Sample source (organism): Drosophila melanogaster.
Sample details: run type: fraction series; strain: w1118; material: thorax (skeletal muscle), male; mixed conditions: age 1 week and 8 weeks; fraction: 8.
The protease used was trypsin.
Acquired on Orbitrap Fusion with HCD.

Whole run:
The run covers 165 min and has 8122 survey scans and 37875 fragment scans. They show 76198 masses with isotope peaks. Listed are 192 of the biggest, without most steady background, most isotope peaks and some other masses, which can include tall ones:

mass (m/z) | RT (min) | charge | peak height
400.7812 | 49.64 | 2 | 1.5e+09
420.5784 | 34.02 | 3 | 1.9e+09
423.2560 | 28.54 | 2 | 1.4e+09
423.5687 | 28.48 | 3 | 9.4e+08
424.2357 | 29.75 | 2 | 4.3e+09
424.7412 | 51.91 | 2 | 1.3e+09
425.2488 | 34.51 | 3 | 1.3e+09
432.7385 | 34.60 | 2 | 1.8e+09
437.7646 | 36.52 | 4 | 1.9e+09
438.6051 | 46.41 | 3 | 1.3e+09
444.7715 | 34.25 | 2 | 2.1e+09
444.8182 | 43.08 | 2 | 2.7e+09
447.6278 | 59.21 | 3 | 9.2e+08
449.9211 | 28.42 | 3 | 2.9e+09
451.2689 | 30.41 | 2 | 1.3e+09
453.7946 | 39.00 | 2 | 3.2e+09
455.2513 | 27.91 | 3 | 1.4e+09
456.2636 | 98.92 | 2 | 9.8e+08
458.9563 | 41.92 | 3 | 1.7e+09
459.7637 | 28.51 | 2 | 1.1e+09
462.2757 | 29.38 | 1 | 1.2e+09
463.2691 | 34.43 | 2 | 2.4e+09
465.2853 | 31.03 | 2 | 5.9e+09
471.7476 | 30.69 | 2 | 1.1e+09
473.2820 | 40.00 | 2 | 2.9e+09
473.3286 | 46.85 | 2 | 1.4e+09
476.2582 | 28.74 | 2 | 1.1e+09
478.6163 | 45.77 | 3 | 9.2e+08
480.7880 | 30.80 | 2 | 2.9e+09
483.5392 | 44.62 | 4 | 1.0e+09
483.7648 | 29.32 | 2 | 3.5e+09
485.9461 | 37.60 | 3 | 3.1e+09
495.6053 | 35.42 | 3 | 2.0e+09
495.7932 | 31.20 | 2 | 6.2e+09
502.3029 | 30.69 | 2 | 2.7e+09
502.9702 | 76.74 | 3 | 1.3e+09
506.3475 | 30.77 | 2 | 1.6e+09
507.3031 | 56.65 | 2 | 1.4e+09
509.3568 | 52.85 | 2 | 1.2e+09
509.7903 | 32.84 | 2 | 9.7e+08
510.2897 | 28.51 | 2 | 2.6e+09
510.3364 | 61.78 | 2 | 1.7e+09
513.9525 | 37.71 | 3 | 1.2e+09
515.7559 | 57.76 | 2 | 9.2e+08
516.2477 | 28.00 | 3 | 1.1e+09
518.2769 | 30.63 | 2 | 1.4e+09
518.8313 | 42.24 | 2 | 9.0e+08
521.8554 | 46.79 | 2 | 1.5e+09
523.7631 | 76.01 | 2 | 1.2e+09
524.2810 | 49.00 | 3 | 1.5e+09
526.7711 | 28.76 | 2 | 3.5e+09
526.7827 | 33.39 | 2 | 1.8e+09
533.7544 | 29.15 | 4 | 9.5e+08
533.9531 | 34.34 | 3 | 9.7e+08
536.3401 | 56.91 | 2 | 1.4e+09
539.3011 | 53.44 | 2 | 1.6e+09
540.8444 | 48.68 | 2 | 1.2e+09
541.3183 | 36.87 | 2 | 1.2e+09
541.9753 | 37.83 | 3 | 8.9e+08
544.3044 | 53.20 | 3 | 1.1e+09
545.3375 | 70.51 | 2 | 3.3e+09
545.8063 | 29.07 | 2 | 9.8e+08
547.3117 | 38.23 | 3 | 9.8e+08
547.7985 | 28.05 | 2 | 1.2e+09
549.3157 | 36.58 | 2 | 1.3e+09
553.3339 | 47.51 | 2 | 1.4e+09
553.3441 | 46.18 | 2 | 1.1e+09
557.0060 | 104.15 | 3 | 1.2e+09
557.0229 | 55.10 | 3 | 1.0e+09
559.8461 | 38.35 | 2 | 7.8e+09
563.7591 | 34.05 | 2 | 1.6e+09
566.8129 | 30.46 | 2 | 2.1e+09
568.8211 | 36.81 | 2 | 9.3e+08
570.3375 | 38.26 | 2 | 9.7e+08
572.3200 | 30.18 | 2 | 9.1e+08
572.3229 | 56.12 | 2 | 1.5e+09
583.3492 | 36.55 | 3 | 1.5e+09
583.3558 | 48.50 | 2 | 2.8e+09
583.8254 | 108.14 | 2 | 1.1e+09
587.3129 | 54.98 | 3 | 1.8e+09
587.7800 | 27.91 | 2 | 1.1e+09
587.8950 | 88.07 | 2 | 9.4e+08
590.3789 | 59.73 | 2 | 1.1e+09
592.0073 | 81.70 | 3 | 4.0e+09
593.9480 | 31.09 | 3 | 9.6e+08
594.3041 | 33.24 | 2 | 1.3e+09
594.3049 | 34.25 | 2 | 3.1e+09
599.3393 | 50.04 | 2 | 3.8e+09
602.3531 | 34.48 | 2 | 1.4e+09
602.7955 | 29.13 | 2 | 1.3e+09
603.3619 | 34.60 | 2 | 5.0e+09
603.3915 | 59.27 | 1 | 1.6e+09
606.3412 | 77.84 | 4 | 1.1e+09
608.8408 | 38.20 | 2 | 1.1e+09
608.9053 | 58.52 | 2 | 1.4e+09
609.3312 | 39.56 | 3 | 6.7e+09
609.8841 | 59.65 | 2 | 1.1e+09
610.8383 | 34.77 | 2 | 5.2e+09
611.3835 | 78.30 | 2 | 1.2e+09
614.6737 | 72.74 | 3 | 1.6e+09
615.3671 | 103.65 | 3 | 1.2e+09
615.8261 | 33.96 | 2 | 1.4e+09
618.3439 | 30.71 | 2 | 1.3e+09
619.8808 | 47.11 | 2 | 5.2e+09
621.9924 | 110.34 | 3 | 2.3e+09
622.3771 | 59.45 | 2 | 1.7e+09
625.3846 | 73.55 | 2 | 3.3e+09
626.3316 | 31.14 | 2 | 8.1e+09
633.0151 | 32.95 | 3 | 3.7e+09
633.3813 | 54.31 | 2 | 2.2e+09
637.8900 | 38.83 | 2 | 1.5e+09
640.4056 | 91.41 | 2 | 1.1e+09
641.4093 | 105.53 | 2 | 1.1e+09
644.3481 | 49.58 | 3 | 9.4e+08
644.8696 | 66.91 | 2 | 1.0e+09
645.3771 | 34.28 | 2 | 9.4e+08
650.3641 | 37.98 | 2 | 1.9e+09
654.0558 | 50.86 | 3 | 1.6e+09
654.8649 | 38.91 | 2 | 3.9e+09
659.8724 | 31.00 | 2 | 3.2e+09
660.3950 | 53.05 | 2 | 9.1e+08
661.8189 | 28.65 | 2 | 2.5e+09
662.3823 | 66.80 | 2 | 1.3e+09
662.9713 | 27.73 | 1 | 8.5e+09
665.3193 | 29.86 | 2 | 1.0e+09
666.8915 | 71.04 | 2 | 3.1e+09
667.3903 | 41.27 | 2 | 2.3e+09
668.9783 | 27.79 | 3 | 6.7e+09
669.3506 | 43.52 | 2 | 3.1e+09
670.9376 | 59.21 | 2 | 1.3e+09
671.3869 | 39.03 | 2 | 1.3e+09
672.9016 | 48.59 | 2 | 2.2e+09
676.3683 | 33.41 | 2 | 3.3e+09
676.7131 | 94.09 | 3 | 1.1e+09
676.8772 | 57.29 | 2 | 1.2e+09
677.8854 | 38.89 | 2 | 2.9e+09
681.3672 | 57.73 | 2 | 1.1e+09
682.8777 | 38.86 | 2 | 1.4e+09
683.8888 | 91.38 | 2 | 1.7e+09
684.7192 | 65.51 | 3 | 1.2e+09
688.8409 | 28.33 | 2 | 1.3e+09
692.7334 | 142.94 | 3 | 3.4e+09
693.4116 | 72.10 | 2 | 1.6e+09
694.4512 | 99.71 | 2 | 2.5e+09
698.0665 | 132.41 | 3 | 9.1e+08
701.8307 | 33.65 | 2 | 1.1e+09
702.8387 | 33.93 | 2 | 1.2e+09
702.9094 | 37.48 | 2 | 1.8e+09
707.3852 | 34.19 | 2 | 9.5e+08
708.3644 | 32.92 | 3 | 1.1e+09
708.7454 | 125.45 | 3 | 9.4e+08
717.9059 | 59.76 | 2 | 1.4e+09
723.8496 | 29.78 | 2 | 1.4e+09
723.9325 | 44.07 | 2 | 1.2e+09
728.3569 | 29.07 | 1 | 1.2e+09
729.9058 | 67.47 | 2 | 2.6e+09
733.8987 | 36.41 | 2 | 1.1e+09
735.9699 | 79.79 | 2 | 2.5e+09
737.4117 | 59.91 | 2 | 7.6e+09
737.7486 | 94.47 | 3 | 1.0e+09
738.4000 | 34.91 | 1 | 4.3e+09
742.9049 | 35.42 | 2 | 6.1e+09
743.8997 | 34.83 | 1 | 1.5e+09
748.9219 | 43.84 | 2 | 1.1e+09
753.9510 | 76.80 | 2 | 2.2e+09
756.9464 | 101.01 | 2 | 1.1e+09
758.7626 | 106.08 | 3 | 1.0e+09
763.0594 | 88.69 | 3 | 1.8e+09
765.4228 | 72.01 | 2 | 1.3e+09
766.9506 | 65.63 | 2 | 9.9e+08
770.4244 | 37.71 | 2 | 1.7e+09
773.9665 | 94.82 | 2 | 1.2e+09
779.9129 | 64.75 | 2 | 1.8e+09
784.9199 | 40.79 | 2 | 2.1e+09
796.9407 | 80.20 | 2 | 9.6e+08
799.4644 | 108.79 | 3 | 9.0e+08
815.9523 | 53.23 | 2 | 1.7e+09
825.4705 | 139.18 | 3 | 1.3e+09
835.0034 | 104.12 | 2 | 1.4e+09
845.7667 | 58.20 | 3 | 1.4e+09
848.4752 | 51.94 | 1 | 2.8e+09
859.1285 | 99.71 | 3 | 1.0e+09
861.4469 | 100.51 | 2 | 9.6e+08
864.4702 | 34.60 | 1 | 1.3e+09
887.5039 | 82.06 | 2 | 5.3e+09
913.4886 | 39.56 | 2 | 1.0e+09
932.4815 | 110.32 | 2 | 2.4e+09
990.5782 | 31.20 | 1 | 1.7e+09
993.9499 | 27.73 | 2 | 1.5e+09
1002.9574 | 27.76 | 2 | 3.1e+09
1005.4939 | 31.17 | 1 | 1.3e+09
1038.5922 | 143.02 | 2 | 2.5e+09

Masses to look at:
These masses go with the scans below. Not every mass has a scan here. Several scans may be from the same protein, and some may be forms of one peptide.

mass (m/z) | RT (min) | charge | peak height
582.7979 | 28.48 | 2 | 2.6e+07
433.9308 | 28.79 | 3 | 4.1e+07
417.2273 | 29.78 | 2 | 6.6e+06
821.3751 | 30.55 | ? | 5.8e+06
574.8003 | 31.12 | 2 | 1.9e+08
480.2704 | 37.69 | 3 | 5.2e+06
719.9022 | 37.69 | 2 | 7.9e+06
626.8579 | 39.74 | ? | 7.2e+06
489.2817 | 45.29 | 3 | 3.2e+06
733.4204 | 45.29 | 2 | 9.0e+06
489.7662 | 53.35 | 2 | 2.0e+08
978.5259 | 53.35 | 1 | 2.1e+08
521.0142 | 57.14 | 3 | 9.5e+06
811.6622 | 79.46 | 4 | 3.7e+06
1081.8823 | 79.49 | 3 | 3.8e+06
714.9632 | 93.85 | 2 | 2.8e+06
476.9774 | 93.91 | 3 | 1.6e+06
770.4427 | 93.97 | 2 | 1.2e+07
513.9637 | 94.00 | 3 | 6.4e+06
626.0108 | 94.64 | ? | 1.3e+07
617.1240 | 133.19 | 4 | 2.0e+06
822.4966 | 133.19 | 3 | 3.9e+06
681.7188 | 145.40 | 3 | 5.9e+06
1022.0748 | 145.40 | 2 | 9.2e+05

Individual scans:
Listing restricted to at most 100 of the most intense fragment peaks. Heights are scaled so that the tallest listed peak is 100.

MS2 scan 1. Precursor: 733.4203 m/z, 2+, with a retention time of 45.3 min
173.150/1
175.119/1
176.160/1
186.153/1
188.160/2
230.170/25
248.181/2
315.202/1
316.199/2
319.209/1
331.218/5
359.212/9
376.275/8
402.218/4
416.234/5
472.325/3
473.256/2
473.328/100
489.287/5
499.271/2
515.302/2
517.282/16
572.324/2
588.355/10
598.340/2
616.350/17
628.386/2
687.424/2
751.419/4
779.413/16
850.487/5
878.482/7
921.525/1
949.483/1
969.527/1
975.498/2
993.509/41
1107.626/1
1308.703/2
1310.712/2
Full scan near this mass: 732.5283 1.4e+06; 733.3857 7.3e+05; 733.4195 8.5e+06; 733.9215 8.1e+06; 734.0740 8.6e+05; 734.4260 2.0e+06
Top hit: (tmt)-EGTVYVDPK(tmt)
P(correct): 99%
Peaks accounted for: 473.328 (y2+), 993.509 (b7+), 230.170 (intact tag), 616.350 (b4+), 779.413 (b5+), 517.282 (b3+), 588.355 (y3+), 359.212 (b1+), 376.275 (y1+), 878.482 (b6+), 331.218 (a1+), 489.287 (a3+), 850.487 (y5+), 416.234 (b2+), 751.419 (a5+), 598.340 (b4-H2O+), 499.271 (b3-H2O+), 975.498 (b7-H2O+), 687.424 (y4+), 1107.626 (y8+)

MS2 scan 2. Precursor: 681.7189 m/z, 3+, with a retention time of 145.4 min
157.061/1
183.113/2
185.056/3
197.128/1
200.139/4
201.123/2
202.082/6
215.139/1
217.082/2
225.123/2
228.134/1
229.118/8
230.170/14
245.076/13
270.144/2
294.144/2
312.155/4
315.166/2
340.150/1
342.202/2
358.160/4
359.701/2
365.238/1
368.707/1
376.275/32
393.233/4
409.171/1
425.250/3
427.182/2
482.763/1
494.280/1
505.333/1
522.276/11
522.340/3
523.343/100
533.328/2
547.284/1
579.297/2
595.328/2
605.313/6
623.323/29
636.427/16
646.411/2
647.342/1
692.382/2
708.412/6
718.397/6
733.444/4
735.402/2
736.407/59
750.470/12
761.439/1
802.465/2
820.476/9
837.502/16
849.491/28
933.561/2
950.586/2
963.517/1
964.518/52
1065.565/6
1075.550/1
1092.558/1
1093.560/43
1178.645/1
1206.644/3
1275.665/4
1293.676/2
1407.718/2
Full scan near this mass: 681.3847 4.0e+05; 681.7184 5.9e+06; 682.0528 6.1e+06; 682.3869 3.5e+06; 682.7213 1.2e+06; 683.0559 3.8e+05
Top hit: (tmt)-YETLLDELSNIFK(tmt)
P(correct): 99%
Peaks accounted for: 523.343 (y2+), 736.407 (b4+), 964.518 (b6+), 1093.560 (b7+), 376.275 (y1+), 623.323 (b3+), 849.491 (b5+), 837.502 (y5+), 636.427 (y3+), 230.170 (intact tag), 245.076 (DE internal), 750.470 (y4+), 522.276 (b2+), 820.476 (y5-NH3+), 229.118 (LD internal), 202.082 (SN internal), 718.397 (b4-H2O+), 605.313 (b3-H2O+), 708.412 (a4+), 1065.565 (a7+), 393.233 (b1+), 200.139 (NI-CO internal), 733.444 (y4-NH3+), 358.160 (LDE internal), 1275.665 (b9-H2O+), 1206.644 (b8+), 201.123 (LS internal), 217.082 (DE-CO internal), 315.166 (LSN internal), 595.328 (a3+), 342.202 (LLD internal), 1407.718 (b10+), 933.561 (y6-NH3+), 183.113 (LS-H2O internal), 1293.676 (b9+), 950.586 (y6+), 215.139 (TL internal), 494.280 (a2+), 340.150 (LDE-H2O internal), 505.333 (y2-H2O+), 365.238 (a1+), 197.128 (TL-H2O internal), 1075.550 (b7-H2O+), 228.134 (NI internal), 761.439 (y11++), 1178.645 (a8+)

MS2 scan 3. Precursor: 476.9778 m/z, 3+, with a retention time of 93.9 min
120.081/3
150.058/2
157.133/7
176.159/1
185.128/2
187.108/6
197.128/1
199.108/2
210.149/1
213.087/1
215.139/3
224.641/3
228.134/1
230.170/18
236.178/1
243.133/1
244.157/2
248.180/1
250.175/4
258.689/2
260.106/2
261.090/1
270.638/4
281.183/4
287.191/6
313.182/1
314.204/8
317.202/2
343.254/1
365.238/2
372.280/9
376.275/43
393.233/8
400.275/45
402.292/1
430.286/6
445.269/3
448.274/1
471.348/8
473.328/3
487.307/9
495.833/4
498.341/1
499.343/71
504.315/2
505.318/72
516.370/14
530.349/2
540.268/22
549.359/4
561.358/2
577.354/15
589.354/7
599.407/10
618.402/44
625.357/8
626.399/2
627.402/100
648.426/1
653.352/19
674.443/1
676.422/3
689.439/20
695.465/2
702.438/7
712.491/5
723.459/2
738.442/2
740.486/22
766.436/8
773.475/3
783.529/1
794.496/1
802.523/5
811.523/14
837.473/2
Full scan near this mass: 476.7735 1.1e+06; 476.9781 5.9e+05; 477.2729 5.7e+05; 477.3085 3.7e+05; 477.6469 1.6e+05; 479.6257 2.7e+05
Top hit: (tmt)-GLVQLAIEK(tmt)
P(correct): 99%
Peaks accounted for: 627.402 (b4+), 505.318 (y2+), 499.343 (b3+), 400.275 (b2+), 618.402 (y3+), 376.275 (y1+), 740.486 (b5+), 689.439 (y4+), 230.170 (intact tag), 811.523 (b6+), 599.407 (a4+), 372.280 (a2+), 487.307 (y2-H2O+), 471.348 (a3+), 157.133 (LA-CO internal), 287.191 (b1+), 712.491 (a5+), 802.523 (y5+), 215.139 (IE-CO internal), 185.128 (LA internal), 723.459 (b5-NH3+), 244.157 (y2-H2O++), 783.529 (a6+), 794.496 (b6-NH3+), 228.134 (VQ internal), 243.133 (IE internal)

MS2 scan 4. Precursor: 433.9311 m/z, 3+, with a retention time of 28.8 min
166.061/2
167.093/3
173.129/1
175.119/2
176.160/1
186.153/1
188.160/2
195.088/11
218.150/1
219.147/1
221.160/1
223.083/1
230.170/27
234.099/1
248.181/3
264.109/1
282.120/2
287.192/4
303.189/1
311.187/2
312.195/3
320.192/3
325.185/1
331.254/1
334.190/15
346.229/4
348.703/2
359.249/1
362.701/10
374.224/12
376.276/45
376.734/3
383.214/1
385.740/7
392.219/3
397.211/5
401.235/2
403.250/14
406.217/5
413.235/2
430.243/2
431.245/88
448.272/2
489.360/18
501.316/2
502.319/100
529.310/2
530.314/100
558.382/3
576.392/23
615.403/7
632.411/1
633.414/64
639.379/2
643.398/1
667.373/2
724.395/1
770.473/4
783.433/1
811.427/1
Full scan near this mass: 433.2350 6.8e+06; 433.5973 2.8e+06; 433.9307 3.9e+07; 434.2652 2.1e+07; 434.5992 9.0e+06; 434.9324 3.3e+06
Top hit: (tmt)-GSGVHGSIK(tmt)
P(correct): 99%
Peaks accounted for: 502.319 (a4+), 530.314 (b4+), 431.245 (b3+), 633.414 (y4+), 376.276 (y1+), 230.170 (intact tag), 576.392 (y3+), 489.360 (y2+), 334.190 (b5++), 403.250 (a3+), 374.224 (b2+), 195.088 (HG internal), 362.701 (b6++), 385.740 (y5++), 615.403 (y4-H2O+), 406.217 (b7++), 397.211 (b7-H2O++), 346.229 (a2+), 770.473 (y5+), 287.192 (b1+), 376.734 (y5-H2O++), 167.093 (HG-CO internal), 558.382 (y3-H2O+), 282.120 (HGS internal), 667.373 (b5+), 639.379 (a5+), 413.235 (b3-H2O+), 264.109 (HGS-H2O internal), 325.185 (b5-H2O++), 359.249 (y1-NH3+), 811.427 (b7+), 724.395 (b6+), 783.433 (a7+)

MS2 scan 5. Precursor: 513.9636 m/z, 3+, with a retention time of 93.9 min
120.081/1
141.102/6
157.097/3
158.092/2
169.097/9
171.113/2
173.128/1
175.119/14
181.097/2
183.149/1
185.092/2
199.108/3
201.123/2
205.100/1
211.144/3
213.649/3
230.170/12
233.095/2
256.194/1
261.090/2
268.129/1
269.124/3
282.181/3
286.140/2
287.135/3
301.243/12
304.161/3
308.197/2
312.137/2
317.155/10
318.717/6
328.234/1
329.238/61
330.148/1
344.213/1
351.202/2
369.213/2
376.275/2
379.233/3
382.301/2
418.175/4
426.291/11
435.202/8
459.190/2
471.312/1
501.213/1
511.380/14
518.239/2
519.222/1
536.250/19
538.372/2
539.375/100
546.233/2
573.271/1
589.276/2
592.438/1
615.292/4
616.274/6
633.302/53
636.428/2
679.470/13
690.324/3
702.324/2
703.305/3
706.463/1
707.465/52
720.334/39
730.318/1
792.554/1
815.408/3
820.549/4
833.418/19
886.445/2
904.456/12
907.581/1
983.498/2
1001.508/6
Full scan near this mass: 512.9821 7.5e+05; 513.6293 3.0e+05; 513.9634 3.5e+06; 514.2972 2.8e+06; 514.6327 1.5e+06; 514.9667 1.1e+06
Top hit: (tmt)-VPLPALSPTMER
P(correct): 99%
Peaks accounted for: 539.375 (b3+), 329.238 (b1+), 633.302 (y5+), 707.465 (b5+), 720.334 (y6+), 536.250 (y4+), 833.418 (y7+), 175.119 (y1+), 511.380 (a3+), 679.470 (a5+), 301.243 (a1+), 230.170 (intact tag), 904.456 (y8+), 426.291 (b2+), 317.155 (y5++), 169.097 (PA internal), 435.202 (y3+), 616.274 (y5-NH3+), 141.102 (PA-CO internal), 1001.508 (y9+), 615.292 (y5-H2O+), 418.175 (y3-NH3+), 820.549 (b6+), 379.233 (PLPA internal), 287.135 (y2-NH3+), 157.097 (SP-CO internal), 815.408 (y7-H2O+), 199.108 (PT internal), 304.161 (y2+), 211.144 (PL internal), 282.181 (LPA internal), 703.305 (y6-NH3+), 171.113 (PT-CO internal), 201.123 (LS internal), 886.445 (y8-H2O+), 636.428 (b4+), 702.324 (y6-H2O+), 185.092 (SP internal), 181.097 (PT-H2O internal), 233.095 (TM internal), 459.190 (PTME internal), 261.090 (ME internal), 312.137 (PTM-H2O internal), 286.140 (SPT internal), 369.213 (PALS internal), 158.092 (y1-NH3+), 983.498 (y9-H2O+), 518.239 (y4-H2O+), 308.197 (PLP internal), 183.149 (PL-CO internal), 792.554 (a6+), 173.128 (LS-CO internal), 519.222 (y4-NH3+), 907.581 (b7+), 268.129 (SPT-H2O internal), 205.100 (TM-CO internal), 330.148 (PTM internal)

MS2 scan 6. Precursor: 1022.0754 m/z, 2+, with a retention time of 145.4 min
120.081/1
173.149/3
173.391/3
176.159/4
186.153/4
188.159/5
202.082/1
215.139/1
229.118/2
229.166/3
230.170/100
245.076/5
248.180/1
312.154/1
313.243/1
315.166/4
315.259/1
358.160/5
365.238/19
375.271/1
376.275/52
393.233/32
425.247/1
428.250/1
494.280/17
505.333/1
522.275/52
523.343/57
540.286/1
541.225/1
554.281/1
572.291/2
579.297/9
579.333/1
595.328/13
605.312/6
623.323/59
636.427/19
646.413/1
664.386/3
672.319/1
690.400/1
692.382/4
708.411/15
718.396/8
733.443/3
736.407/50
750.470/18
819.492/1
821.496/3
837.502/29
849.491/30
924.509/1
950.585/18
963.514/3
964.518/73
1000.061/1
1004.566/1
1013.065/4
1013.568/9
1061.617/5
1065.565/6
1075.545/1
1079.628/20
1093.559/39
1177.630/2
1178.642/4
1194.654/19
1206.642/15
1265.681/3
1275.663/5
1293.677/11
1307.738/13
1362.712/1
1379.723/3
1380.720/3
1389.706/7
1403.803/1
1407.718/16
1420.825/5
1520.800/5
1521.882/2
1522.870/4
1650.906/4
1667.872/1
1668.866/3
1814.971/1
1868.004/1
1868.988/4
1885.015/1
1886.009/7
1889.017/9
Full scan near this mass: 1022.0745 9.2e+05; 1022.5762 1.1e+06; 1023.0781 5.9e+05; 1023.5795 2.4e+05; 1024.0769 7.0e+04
The same neutral mass as scan 2, at another charge and at about the same time. Recurring here: scan 2's b9+, b10+, y1+, y2+, y3+, y4+, y5+ and y6+.
Top hit: (tmt)-YETLLDELSNIFK(tmt)
P(correct): 99%
Peaks accounted for: 230.170 (intact tag), 964.518 (b6+), 623.323 (b3+), 523.343 (y2+), 376.275 (y1+), 522.275 (b2+), 736.407 (b4+), 1093.559 (b7+), 393.233 (b1+), 849.491 (b5+), 837.502 (y5+), 1079.628 (y7+), 636.427 (y3+), 1194.654 (y8+), 365.238 (a1+), 950.585 (y6+), 750.470 (y4+), 494.280 (a2+), 1407.718 (b10+), 708.411 (a4+), 1206.642 (b8+), 595.328 (a3+), 1307.738 (y9+), 1293.677 (b9+), 1013.568 (prec-NH3++), 718.396 (b4-H2O+), 1389.706 (b10-H2O+), 1065.565 (a7+), 605.312 (b3-H2O+), 1275.663 (b9-H2O+), 1420.825 (y10+), 1520.800 (b11+), 245.076 (DE internal), 1061.617 (y7-H2O+), 358.160 (LDE internal), 1013.065 (prec-H2O++), 1178.642 (a8+), 1650.906 (y12+), 315.166 (LSN internal), 821.496 (a5+), 1265.681 (a9+), 733.443 (y4-NH3+), 1380.720 (a10+ iso1), 1379.723 (a10+), 1177.630 (y8-NH3+), 1521.882 (y11+), 229.118 (LD internal), 505.333 (y2-H2O+), 215.139 (TL internal), 202.082 (SN internal), 1667.872 (b12+), 1075.545 (b7-H2O+), 1403.803 (y10-NH3+), 819.492 (y5-H2O+), 120.081 (imm. F), 428.250 (LSNI internal)

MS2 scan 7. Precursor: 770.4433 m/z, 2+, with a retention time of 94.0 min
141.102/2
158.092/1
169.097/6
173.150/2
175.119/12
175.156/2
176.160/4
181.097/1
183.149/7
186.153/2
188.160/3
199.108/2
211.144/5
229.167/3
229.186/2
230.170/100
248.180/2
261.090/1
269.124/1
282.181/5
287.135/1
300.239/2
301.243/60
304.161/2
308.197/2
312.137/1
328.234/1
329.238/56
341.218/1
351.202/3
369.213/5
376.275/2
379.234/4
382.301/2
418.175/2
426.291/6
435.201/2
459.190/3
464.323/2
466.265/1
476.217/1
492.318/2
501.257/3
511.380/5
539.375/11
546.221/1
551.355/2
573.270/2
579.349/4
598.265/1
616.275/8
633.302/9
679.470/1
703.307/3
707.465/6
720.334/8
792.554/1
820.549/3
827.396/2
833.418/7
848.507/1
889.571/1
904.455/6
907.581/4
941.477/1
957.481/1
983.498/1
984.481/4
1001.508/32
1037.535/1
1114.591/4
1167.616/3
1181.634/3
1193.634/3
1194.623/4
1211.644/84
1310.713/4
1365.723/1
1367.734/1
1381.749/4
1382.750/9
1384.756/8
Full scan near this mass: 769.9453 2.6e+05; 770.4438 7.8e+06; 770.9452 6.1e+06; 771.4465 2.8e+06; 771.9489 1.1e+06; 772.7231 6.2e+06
The same neutral mass as scan 5, in a different charge state and at about the same time. The peaks in common include scan 5's y1+, y2+, y3+, y5+, y6+, y7+, y8+ and y9+.
Top hit: (tmt)-VPLPALSPTMER
P(correct): 99%
Peaks accounted for: 230.170 (intact tag), 1211.644 (y11+), 301.243 (a1+), 329.238 (b1+), 1001.508 (y9+), 175.119 (y1+), 539.375 (b3+), 633.302 (y5+), 720.334 (y6+), 616.275 (y5-NH3+), 833.418 (y7+), 183.149 (PL-CO internal), 426.291 (b2+), 707.465 (b5+), 169.097 (PA internal), 904.455 (y8+), 282.181 (LPA internal), 369.213 (PALS internal), 511.380 (a3+), 211.144 (PL internal), 379.234 (PLPA internal), 984.481 (y9-NH3+), 1194.623 (y11-NH3+), 1114.591 (y10+), 907.581 (b7+), 579.349 (PLPALS internal), 820.549 (b6+), 703.307 (y6-NH3+), 1193.634 (y11-H2O+), 501.257 (y9++), 459.190 (PTME internal), 418.175 (y3-NH3+), 492.318 (PLPAL internal), 141.102 (PA-CO internal), 435.201 (y3+), 199.108 (PT internal), 304.161 (y2+), 308.197 (PLP internal), 287.135 (y2-NH3+), 466.265 (PALSP internal), 158.092 (y1-NH3+), 181.097 (PT-H2O internal), 261.090 (ME internal), 983.498 (y9-H2O+), 679.470 (a5+), 792.554 (a6+), 889.571 (b7-H2O+)

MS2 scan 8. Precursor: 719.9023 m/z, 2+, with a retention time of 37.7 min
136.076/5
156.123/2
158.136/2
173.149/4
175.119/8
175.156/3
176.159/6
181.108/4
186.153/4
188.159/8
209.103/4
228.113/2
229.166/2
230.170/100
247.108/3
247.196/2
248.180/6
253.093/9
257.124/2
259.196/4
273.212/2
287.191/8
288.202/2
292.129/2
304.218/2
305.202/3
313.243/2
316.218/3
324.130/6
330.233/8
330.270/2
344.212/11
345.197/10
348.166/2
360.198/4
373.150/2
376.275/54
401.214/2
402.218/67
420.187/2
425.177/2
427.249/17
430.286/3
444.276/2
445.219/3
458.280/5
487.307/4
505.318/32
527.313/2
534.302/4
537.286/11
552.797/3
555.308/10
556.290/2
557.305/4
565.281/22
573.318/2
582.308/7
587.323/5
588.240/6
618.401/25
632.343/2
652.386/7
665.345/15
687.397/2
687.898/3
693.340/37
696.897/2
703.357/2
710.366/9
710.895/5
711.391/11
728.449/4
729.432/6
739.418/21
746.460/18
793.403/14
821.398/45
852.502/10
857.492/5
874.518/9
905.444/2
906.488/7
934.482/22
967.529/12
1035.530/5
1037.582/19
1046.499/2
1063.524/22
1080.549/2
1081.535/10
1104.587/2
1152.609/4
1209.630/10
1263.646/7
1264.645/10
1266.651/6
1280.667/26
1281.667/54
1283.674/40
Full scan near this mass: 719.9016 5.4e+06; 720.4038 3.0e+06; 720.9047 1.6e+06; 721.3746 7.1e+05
Top hit: (tmt)-GDYQQLEK(tmt)
P(correct): 99%
Peaks accounted for: 230.170 (intact tag), 402.218 (b2+), 376.275 (y1+), 821.398 (b5+), 693.340 (b4+), 505.318 (y2+), 618.401 (y3+), 1063.524 (b7+), 934.482 (b6+), 565.281 (b3+), 1037.582 (y6+), 746.460 (y4+), 665.345 (a4+), 793.403 (a5+), 711.391 (prec-NH3++), 537.286 (a3+), 874.518 (y5+), 287.191 (b1+), 906.488 (a6+), 729.432 (y4-NH3+), 857.492 (y5-NH3+), 136.076 (imm. Y), 1035.530 (a7+), 710.895 (prec-H2O++), 1152.609 (y7+), 728.449 (y4-H2O+), 259.196 (a1+), 487.307 (y2-H2O+), 292.129 (YQ internal), 1046.499 (b7-NH3+), 257.124 (QQ internal), 420.187 (YQQ internal)

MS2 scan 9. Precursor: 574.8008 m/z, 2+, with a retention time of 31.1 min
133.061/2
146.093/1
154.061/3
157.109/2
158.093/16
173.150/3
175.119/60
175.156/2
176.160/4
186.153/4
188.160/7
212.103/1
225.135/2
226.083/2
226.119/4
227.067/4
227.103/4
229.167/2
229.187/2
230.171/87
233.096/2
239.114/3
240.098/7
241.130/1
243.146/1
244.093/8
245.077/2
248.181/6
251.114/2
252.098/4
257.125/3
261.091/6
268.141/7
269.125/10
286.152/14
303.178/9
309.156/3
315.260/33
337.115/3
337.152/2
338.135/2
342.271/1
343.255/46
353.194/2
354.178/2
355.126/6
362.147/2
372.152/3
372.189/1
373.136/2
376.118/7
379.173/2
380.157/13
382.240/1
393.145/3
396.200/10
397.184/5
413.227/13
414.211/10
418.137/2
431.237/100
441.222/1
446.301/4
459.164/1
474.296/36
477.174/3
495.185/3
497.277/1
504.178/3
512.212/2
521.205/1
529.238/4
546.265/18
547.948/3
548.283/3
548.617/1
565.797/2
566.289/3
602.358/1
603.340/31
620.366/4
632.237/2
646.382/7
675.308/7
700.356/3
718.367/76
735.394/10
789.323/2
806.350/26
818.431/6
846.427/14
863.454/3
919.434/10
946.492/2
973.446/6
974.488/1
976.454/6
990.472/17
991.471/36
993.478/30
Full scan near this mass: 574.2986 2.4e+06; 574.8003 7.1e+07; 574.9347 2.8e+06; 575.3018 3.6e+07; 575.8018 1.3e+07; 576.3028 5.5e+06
Top hit: (tmt)-IMEDQQR
P(correct): 99%
Peaks accounted for: 431.237 (y3+), 230.171 (intact tag), 718.367 (b4+), 175.119 (y1+), 343.255 (b1+), 474.296 (b2+), 315.260 (a1+), 603.340 (b3+), 806.350 (y6+), 546.265 (y4+), 158.093 (y1-NH3+), 846.427 (b5+), 286.152 (y2-NH3+), 413.227 (y3-H2O+), 414.211 (y3-NH3+), 303.178 (y2+), 244.093 (DQ internal), 675.308 (y5+), 376.118 (MED internal), 261.091 (ME internal), 818.431 (a5+), 355.126 (EDQ-H2O internal), 529.238 (y4-NH3+), 227.067 (ED-H2O internal), 446.301 (a2+), 700.356 (b4-H2O+), 504.178 (MEDQ internal), 257.125 (QQ internal), 566.289 (prec-NH3++), 372.152 (DQQ internal), 245.077 (ED internal), 565.797 (prec-H2O++), 789.323 (y6-NH3+), 946.492 (a6+), 373.136 (EDQ internal), 157.109 (y1-H2O+), 233.096 (ME-CO internal), 974.488 (b6+)

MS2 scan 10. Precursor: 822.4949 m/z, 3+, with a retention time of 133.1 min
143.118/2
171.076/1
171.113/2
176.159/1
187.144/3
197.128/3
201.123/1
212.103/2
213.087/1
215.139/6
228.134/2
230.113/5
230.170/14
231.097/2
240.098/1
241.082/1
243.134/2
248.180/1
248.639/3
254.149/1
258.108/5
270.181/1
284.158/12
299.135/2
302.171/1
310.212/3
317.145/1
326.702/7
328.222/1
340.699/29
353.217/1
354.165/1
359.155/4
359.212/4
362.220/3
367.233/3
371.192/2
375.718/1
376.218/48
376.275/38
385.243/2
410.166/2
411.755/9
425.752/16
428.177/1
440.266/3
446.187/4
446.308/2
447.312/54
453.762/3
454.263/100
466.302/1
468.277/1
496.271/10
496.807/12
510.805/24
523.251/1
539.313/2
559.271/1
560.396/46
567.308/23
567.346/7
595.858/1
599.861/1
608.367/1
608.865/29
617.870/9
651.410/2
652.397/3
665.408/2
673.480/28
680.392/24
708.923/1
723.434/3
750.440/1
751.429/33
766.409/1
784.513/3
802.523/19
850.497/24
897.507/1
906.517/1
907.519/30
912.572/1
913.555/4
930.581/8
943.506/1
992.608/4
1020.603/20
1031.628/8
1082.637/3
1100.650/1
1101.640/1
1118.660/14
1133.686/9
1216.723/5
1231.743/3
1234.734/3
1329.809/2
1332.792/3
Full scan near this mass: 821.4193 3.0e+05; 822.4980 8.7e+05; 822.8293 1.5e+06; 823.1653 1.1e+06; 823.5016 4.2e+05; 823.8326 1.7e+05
Top hit: (tmt)-EHALAVGLLTLSTQEILAK(tmt)
P(correct): 99%
Peaks accounted for: 454.263 (b7++), 447.312 (y2+), 376.218 (b5++), 560.396 (y3+), 376.275 (y1+), 751.429 (b5+), 907.519 (b7+), 608.865 (b10-H2O++), 340.699 (b4++), 673.480 (y4+), 510.805 (b8++), 850.497 (b6+), 680.392 (b4+), 567.308 (b3+), 1020.603 (b8+), 802.523 (y5+), 425.752 (b6++), 230.170 (intact tag), 1118.660 (y8+), 284.158 (b3++), 496.271 (b2+), 1133.686 (b9+), 617.870 (b10++), 930.581 (y6+), 1031.628 (y7+), 567.346 (b9++), 215.139 (LT internal), 258.108 (QE internal), 230.113 (TQ internal), 1216.723 (b10-H2O+), 992.608 (a8+), 359.212 (b1+), 446.187 (STQE internal), 913.555 (y6-NH3+), 359.155 (TQE internal), 652.397 (a4+), 187.144 (LT-CO internal), 197.128 (LT-H2O internal), 784.513 (y5-H2O+), 310.212 (LLT-H2O internal), 1234.734 (b10+), 723.434 (a5+), 1332.792 (y10+), 248.639 (b2++), 1231.743 (y9+), 539.313 (a3+), 665.408 (b11-H2O++), 385.243 (GLLT internal), 1329.809 (b11-H2O+), 243.134 (EI internal), 371.192 (QEI internal), 299.135 (STQ-H2O internal), 143.118 (AV-CO internal), 171.113 (AV internal), 212.103 (TQ-H2O internal), 228.134 (AVG internal), 468.277 (a2+), 912.572 (y6-H2O+), 240.098 (QE-H2O internal), 302.171 (TLS internal), 1100.650 (y8-H2O+), 317.145 (STQ internal), 328.222 (LLT internal), 201.123 (LS internal), 708.923 (b12-H2O++), 270.181 (VGL internal), 1101.640 (y8-NH3+)

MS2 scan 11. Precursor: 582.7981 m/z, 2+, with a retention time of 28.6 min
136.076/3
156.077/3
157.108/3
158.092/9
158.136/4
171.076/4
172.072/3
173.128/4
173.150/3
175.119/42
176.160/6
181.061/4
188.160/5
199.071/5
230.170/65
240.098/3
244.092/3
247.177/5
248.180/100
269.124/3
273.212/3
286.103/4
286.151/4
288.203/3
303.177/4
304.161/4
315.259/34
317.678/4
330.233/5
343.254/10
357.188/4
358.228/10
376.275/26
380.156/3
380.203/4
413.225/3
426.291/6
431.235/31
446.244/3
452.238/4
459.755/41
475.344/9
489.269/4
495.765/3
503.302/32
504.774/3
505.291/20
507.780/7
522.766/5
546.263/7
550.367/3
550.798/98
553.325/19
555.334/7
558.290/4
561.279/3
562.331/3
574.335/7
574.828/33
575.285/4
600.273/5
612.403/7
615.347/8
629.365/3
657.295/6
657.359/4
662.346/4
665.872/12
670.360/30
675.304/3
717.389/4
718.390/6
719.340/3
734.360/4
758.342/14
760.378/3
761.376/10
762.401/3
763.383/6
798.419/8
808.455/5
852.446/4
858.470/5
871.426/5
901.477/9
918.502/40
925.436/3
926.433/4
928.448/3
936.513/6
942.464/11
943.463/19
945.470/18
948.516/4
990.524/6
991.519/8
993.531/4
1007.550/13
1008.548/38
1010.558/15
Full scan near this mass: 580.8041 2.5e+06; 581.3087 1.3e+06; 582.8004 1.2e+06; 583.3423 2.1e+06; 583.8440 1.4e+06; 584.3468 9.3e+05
Compared with scan 9, this peptide measures about 15.99 Da heavier. Recurring here: scan 9's b1+, y1+, y2+, y3+, y4+ and y5+. Shifted by that mass: scan 9's b4+ to 734.360.
Top hit: (tmt)-IM(ox)EDQQR
P(correct): 90%
Peaks accounted for: 550.798 (prec-CH4SO++), 230.170 (intact tag), 175.119 (y1+), 315.259 (a1+), 431.235 (y3+), 670.360 (b4-CH4SO+), 758.342 (y6-CH4SO+), 343.254 (b1+), 158.092 (y1-NH3+), 798.419 (b5-CH4SO+), 555.334 (b3-CH4SO+), 546.263 (y4+), 657.295 (y5-H2O+), 426.291 (b2-CH4SO+), 303.177 (y2+), 734.360 (b4+), 286.151 (y2-NH3+), 675.304 (y5+), 413.225 (y3-H2O+), 157.108 (y1-H2O+)

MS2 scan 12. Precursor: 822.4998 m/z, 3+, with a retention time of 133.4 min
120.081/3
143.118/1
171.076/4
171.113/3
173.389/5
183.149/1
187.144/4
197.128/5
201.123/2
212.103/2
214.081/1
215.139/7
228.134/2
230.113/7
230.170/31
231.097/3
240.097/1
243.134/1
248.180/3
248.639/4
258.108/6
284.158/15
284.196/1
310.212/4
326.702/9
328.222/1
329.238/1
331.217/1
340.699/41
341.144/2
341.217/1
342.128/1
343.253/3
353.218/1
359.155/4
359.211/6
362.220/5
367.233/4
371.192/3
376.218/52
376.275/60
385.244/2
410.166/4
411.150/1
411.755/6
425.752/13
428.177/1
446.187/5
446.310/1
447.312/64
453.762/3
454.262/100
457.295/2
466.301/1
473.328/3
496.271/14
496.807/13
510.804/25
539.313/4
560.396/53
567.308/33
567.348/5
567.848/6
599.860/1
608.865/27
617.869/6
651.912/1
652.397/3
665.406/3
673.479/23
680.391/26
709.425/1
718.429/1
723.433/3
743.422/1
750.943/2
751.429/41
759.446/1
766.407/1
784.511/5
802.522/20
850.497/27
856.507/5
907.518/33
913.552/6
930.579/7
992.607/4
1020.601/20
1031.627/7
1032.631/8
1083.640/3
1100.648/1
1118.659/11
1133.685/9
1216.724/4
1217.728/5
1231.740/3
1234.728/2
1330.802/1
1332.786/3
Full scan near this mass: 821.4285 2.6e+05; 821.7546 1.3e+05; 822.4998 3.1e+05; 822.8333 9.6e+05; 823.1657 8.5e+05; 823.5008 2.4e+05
The same precursor as scan 10 and at about the same time. The peaks in common include scan 10's y3+, y4+, y5+, y6+, y7+, y8+, y9+ and y10+.
Top hit: (tmt)-EHALAVGLLTLSTQEILAK(tmt)
P(correct): 99%
Peaks accounted for: 454.262 (b7++), 447.312 (y2+), 376.275 (y1+), 560.396 (y3+), 376.218 (b5++), 751.429 (b5+), 340.699 (b4++), 567.308 (b3+), 907.518 (b7+), 230.170 (intact tag), 608.865 (b10-H2O++), 850.497 (b6+), 680.391 (b4+), 510.804 (b8++), 673.479 (y4+), 802.522 (y5+), 1020.601 (b8+), 284.158 (b3++), 496.271 (b2+), 425.752 (b6++), 1118.659 (y8+), 1133.685 (b9+), 1032.631 (y7+ iso1), 930.579 (y6+), 215.139 (LT internal), 230.113 (TQ internal), 1031.627 (y7+), 617.869 (b10++), 258.108 (QE internal), 567.848 (b9++ iso1), 359.211 (b1+), 913.552 (y6-NH3+), 197.128 (LT-H2O internal), 1217.728 (b10-H2O+ iso1), 784.511 (y5-H2O+), 446.187 (STQE internal), 567.348 (b9++), 248.639 (b2++), 992.607 (a8+), 1216.724 (b10-H2O+), 187.144 (LT-CO internal), 539.313 (a3+), 310.212 (LLT-H2O internal), 359.155 (TQE internal), 723.433 (a5+), 371.192 (QEI internal), 652.397 (a4+), 171.113 (AV internal), 1231.740 (y9+), 665.406 (b11-H2O++), 1332.786 (y10+), 1234.728 (b10+), 228.134 (AVG internal), 201.123 (LS internal), 212.103 (TQ-H2O internal), 341.144 (TQE-H2O internal), 385.244 (GLLT internal), 240.097 (QE-H2O internal), 143.118 (AV-CO internal), 341.217 (LAVG internal), 331.217 (a1+), 284.196 (LAV internal), 759.446 (b13-H2O++), 1100.648 (y8-H2O+), 243.134 (EI internal), 328.222 (LLT internal)

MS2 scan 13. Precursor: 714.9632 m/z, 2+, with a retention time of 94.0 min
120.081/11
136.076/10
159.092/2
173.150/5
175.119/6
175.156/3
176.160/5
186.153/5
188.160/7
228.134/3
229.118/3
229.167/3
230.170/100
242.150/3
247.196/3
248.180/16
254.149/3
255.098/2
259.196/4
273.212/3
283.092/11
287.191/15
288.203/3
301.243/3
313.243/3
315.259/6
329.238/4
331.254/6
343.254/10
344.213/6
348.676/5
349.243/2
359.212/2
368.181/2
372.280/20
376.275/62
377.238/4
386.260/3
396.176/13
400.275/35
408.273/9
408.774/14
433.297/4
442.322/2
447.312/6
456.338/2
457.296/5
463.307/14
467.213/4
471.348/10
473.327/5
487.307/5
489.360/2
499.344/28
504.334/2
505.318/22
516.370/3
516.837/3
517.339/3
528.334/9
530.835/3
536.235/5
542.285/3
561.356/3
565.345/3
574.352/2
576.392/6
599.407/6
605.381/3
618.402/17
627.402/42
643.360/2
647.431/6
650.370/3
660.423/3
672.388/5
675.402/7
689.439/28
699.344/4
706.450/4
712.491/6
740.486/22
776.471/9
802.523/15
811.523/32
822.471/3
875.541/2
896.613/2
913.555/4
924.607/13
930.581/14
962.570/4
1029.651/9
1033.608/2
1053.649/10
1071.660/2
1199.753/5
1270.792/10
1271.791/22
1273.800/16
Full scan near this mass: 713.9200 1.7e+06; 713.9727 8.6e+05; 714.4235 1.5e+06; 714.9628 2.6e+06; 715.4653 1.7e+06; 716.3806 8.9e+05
The same neutral mass as scan 3, in a different charge state and at about the same time. Shared peaks include scan 3's b4+, b5+, b6+, y1+, y2+, y3+, y4+ and y5+.
Top hit: (tmt)-GLVQLAIEK(tmt)
P(correct): 99%
Peaks accounted for: 230.170 (intact tag), 376.275 (y1+), 627.402 (b4+), 400.275 (b2+), 811.523 (b6+), 689.439 (y4+), 499.344 (b3+), 740.486 (b5+), 505.318 (y2+), 372.280 (a2+), 618.402 (y3+), 287.191 (b1+), 802.523 (y5+), 930.581 (y6+), 924.607 (b7+), 1053.649 (b8+), 471.348 (a3+), 1029.651 (y7+), 599.407 (a4+), 712.491 (a5+), 487.307 (y2-H2O+), 913.555 (y6-NH3+), 706.450 (prec-NH3++), 259.196 (a1+), 228.134 (VQ internal), 242.150 (QL internal), 896.613 (a7+)

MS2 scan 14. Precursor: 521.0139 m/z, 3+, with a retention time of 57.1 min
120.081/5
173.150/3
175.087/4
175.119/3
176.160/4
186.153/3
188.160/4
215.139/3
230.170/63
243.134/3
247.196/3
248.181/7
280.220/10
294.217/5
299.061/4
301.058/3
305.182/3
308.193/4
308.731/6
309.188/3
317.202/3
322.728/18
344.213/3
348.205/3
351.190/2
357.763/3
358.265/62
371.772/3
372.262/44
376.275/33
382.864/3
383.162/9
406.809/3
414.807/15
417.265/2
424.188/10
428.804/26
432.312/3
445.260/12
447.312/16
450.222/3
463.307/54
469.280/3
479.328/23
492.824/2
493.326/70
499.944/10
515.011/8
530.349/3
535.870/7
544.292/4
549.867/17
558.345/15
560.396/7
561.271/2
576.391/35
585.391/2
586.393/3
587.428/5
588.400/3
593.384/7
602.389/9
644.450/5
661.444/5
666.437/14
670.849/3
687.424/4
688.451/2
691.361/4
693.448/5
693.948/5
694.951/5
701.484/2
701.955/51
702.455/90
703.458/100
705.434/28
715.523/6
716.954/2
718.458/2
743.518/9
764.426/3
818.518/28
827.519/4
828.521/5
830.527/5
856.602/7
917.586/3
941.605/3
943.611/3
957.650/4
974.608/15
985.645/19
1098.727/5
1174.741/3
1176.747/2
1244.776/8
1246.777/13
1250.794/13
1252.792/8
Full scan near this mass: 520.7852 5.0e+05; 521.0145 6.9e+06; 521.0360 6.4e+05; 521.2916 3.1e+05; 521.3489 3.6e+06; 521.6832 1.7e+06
Top hit: (tmt)-K(tmt)GVLEISK(tmt)
P(correct): 99%
Peaks accounted for: 493.326 (b5++), 230.170 (intact tag), 358.265 (y1-H2O+), 463.307 (y2+), 372.262 (b3++), 576.391 (y3+), 376.275 (y1+), 818.518 (y5+), 705.434 (y4+), 428.804 (b4++), 985.645 (b5+), 322.728 (b2++), 549.867 (b6++), 974.608 (y7+), 743.518 (b3+), 515.011 (prec-H2O+++), 593.384 (b7++), 856.602 (b4+), 715.523 (a3+), 294.217 (b1++), 587.428 (b1+), 644.450 (b2+), 1098.727 (b6+), 957.650 (a5+), 687.424 (y4-H2O+), 917.586 (y6+), 344.213 (y4-H2O++)

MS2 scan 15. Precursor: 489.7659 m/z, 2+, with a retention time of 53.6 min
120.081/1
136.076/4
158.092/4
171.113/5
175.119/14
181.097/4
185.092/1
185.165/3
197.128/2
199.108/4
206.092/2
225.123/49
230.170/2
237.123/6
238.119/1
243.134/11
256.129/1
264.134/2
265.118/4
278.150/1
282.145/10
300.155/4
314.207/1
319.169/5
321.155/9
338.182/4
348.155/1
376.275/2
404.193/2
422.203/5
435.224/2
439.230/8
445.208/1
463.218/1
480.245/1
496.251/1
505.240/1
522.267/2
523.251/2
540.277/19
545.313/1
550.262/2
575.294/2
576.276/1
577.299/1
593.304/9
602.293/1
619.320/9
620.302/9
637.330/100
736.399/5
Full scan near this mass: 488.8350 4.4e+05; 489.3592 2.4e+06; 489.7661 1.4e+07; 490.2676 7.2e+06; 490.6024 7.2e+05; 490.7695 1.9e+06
Top hit: (ac)-SLVPTTYR
P(correct): 99%
Peaks accounted for: 637.330 (y5+), 225.123 (b2-H2O+), 540.277 (y4+), 175.119 (y1+), 243.134 (b2+), 282.145 (PTT-H2O internal), 619.320 (y5-H2O+), 321.155 (y2-NH3+), 620.302 (y5-NH3+), 439.230 (y3+), 237.123 (TY-CO internal), 736.399 (y6+), 319.169 (y5++), 422.203 (y3-NH3+), 171.113 (PT-CO internal), 181.097 (PT-H2O internal), 265.118 (TY internal), 300.155 (PTT internal), 338.182 (y2+), 199.108 (PT internal), 136.076 (imm. Y), 158.092 (y1-NH3+), 523.251 (y4-NH3+), 522.267 (y4-H2O+), 197.128 (VP internal), 463.218 (PTTY internal), 314.207 (a3+)

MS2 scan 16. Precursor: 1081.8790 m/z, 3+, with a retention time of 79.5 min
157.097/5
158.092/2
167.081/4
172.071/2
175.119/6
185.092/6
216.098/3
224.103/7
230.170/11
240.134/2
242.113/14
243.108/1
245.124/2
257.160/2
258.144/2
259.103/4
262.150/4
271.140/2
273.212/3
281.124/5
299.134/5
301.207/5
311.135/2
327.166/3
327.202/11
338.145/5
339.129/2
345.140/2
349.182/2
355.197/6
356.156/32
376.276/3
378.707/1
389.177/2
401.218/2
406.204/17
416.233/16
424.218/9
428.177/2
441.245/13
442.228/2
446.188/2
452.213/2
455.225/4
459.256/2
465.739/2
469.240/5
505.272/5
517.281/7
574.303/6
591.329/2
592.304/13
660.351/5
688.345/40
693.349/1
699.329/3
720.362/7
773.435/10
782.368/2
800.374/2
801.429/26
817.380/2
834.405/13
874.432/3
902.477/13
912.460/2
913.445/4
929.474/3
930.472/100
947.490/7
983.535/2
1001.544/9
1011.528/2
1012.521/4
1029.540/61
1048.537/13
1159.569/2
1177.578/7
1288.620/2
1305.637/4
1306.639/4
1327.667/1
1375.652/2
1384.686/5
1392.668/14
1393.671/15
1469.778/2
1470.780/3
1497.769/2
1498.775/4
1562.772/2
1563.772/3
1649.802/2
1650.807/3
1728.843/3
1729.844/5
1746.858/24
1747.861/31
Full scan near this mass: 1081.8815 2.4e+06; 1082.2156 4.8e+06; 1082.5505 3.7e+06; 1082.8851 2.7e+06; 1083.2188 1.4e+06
Top hit: (tmt)-ADTGNLEVPSNGIPSGISQETLNQSVGSSR
P(correct): 99%
Peaks accounted for: 930.472 (b7+), 1029.540 (b8+), 688.345 (b5+), 356.156 (PSNG internal), 1747.861 (y17+ iso1), 801.429 (b6+), 1746.858 (y17+), 406.204 (y4+), 416.233 (b2+), 1393.671 (y13+ iso1), 1392.668 (y13+), 242.113 (PSG internal), 902.477 (a7+), 1048.537 (y10+), 834.405 (y8+), 592.304 (y6+), 230.170 (intact tag), 773.435 (a6+), 1001.544 (a8+), 1177.578 (y11+), 720.362 (y7+), 517.281 (b3+), 224.103 (PSG-H2O internal), 947.490 (y9+), 574.303 (b4+), 175.119 (y1+), 355.197 (GIPS internal), 185.092 (PS internal), 281.124 (PSN-H2O internal), 660.351 (a5+), 1384.686 (b12+), 469.240 (PSNGI internal), 299.134 (PSN internal), 1729.844 (y17-NH3+), 505.272 (y5+), 301.207 (b1+), 157.097 (VG internal), 262.150 (y2+), 259.103 (SNG internal), 1012.521 (b8-NH3+), 1306.639 (y12+ iso1), 167.081 (PS-H2O internal), 1305.637 (y12+), 913.445 (b7-NH3+), 216.098 (SQ internal), 1563.772 (y15+ iso1), 929.474 (y9-H2O+), 1650.807 (y16+ iso1), 1728.843 (y17-H2O+), 273.212 (a1+), 1470.780 (a13+ iso1), 1375.652 (y13-NH3+), 1011.528 (b8-H2O+), 1649.802 (y16+), 172.071 (GN internal), 389.177 (y4-NH3+), 912.460 (b7-H2O+), 817.380 (y8-NH3+), 258.144 (SGI internal), 158.092 (y1-NH3+), 349.182 (y3+), 1562.772 (y15+), 1497.769 (b13+), 465.739 (y9-NH3++), 442.228 (PSGIS internal), 345.140 (SQE internal), 446.188 (SQET internal), 240.134 (SGI-H2O internal), 1469.778 (a13+), 1159.569 (y11-H2O+), 245.124 (y2-NH3+), 1288.620 (y12-NH3+), 243.108 (NQ internal), 1327.667 (b11+)

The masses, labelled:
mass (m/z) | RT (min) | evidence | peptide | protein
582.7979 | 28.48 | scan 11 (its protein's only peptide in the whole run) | (tmt)-IM(ox)EDQQR | Dap160 (rests on one peptide)
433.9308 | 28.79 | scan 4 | (tmt)-GSGVHGSIK(tmt) | Dlat
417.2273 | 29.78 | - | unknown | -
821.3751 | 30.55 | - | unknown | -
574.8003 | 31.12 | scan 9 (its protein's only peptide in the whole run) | (tmt)-IMEDQQR | Dap160 (rests on one peptide)
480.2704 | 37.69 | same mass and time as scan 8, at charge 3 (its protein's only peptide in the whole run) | (tmt)-GDYQQLEK(tmt) | CenB1A (rests on one peptide)
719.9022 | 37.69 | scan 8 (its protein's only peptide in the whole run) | (tmt)-GDYQQLEK(tmt) | CenB1A (rests on one peptide)
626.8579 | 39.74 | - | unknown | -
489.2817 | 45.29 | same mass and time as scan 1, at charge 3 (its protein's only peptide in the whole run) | (tmt)-EGTVYVDPK(tmt) | GH01208p (Q7K3Z8) (rests on one peptide)
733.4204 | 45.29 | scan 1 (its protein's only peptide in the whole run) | (tmt)-EGTVYVDPK(tmt) | GH01208p (Q7K3Z8) (rests on one peptide)
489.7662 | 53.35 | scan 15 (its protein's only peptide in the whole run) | (ac)-SLVPTTYR | IP01061p (Q9VSX2) (rests on one peptide)
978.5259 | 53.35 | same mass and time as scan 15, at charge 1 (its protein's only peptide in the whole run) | (ac)-SLVPTTYR | IP01061p (Q9VSX2) (rests on one peptide)
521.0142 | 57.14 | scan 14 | (tmt)-K(tmt)GVLEISK(tmt) | Dlat
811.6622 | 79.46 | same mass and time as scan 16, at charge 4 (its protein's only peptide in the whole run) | (tmt)-ADTGNLEVPSNGIPSGISQETLNQSVGSSR | Cadps (rests on one peptide)
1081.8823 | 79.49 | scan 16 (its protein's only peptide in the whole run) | (tmt)-ADTGNLEVPSNGIPSGISQETLNQSVGSSR | Cadps (rests on one peptide)
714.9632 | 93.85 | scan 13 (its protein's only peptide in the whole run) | (tmt)-GLVQLAIEK(tmt) | Rint1 (rests on one peptide)
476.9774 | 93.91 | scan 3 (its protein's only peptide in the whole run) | (tmt)-GLVQLAIEK(tmt) | Rint1 (rests on one peptide)
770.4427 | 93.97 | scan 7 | (tmt)-VPLPALSPTMER | Dlat
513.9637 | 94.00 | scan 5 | (tmt)-VPLPALSPTMER | Dlat
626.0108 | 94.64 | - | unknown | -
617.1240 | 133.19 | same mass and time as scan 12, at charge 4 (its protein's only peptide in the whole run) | (tmt)-EHALAVGLLTLSTQEILAK(tmt) | MCTS1 (rests on one peptide)
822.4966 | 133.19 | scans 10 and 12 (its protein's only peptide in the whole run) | (tmt)-EHALAVGLLTLSTQEILAK(tmt) | MCTS1 (rests on one peptide)
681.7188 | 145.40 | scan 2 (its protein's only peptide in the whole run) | (tmt)-YETLLDELSNIFK(tmt) | AMPdeam (rests on one peptide)
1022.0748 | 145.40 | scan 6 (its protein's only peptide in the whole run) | (tmt)-YETLLDELSNIFK(tmt) | AMPdeam (rests on one peptide)

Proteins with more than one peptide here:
- Scans 4, 5, 7 and 14: 3 peptides of dihydrolipoyllysine-residue acetyltransferase (Dlat, Q9VM14). These scans cover residues 83-94, 246-254 and 396-403 of its 512 residues.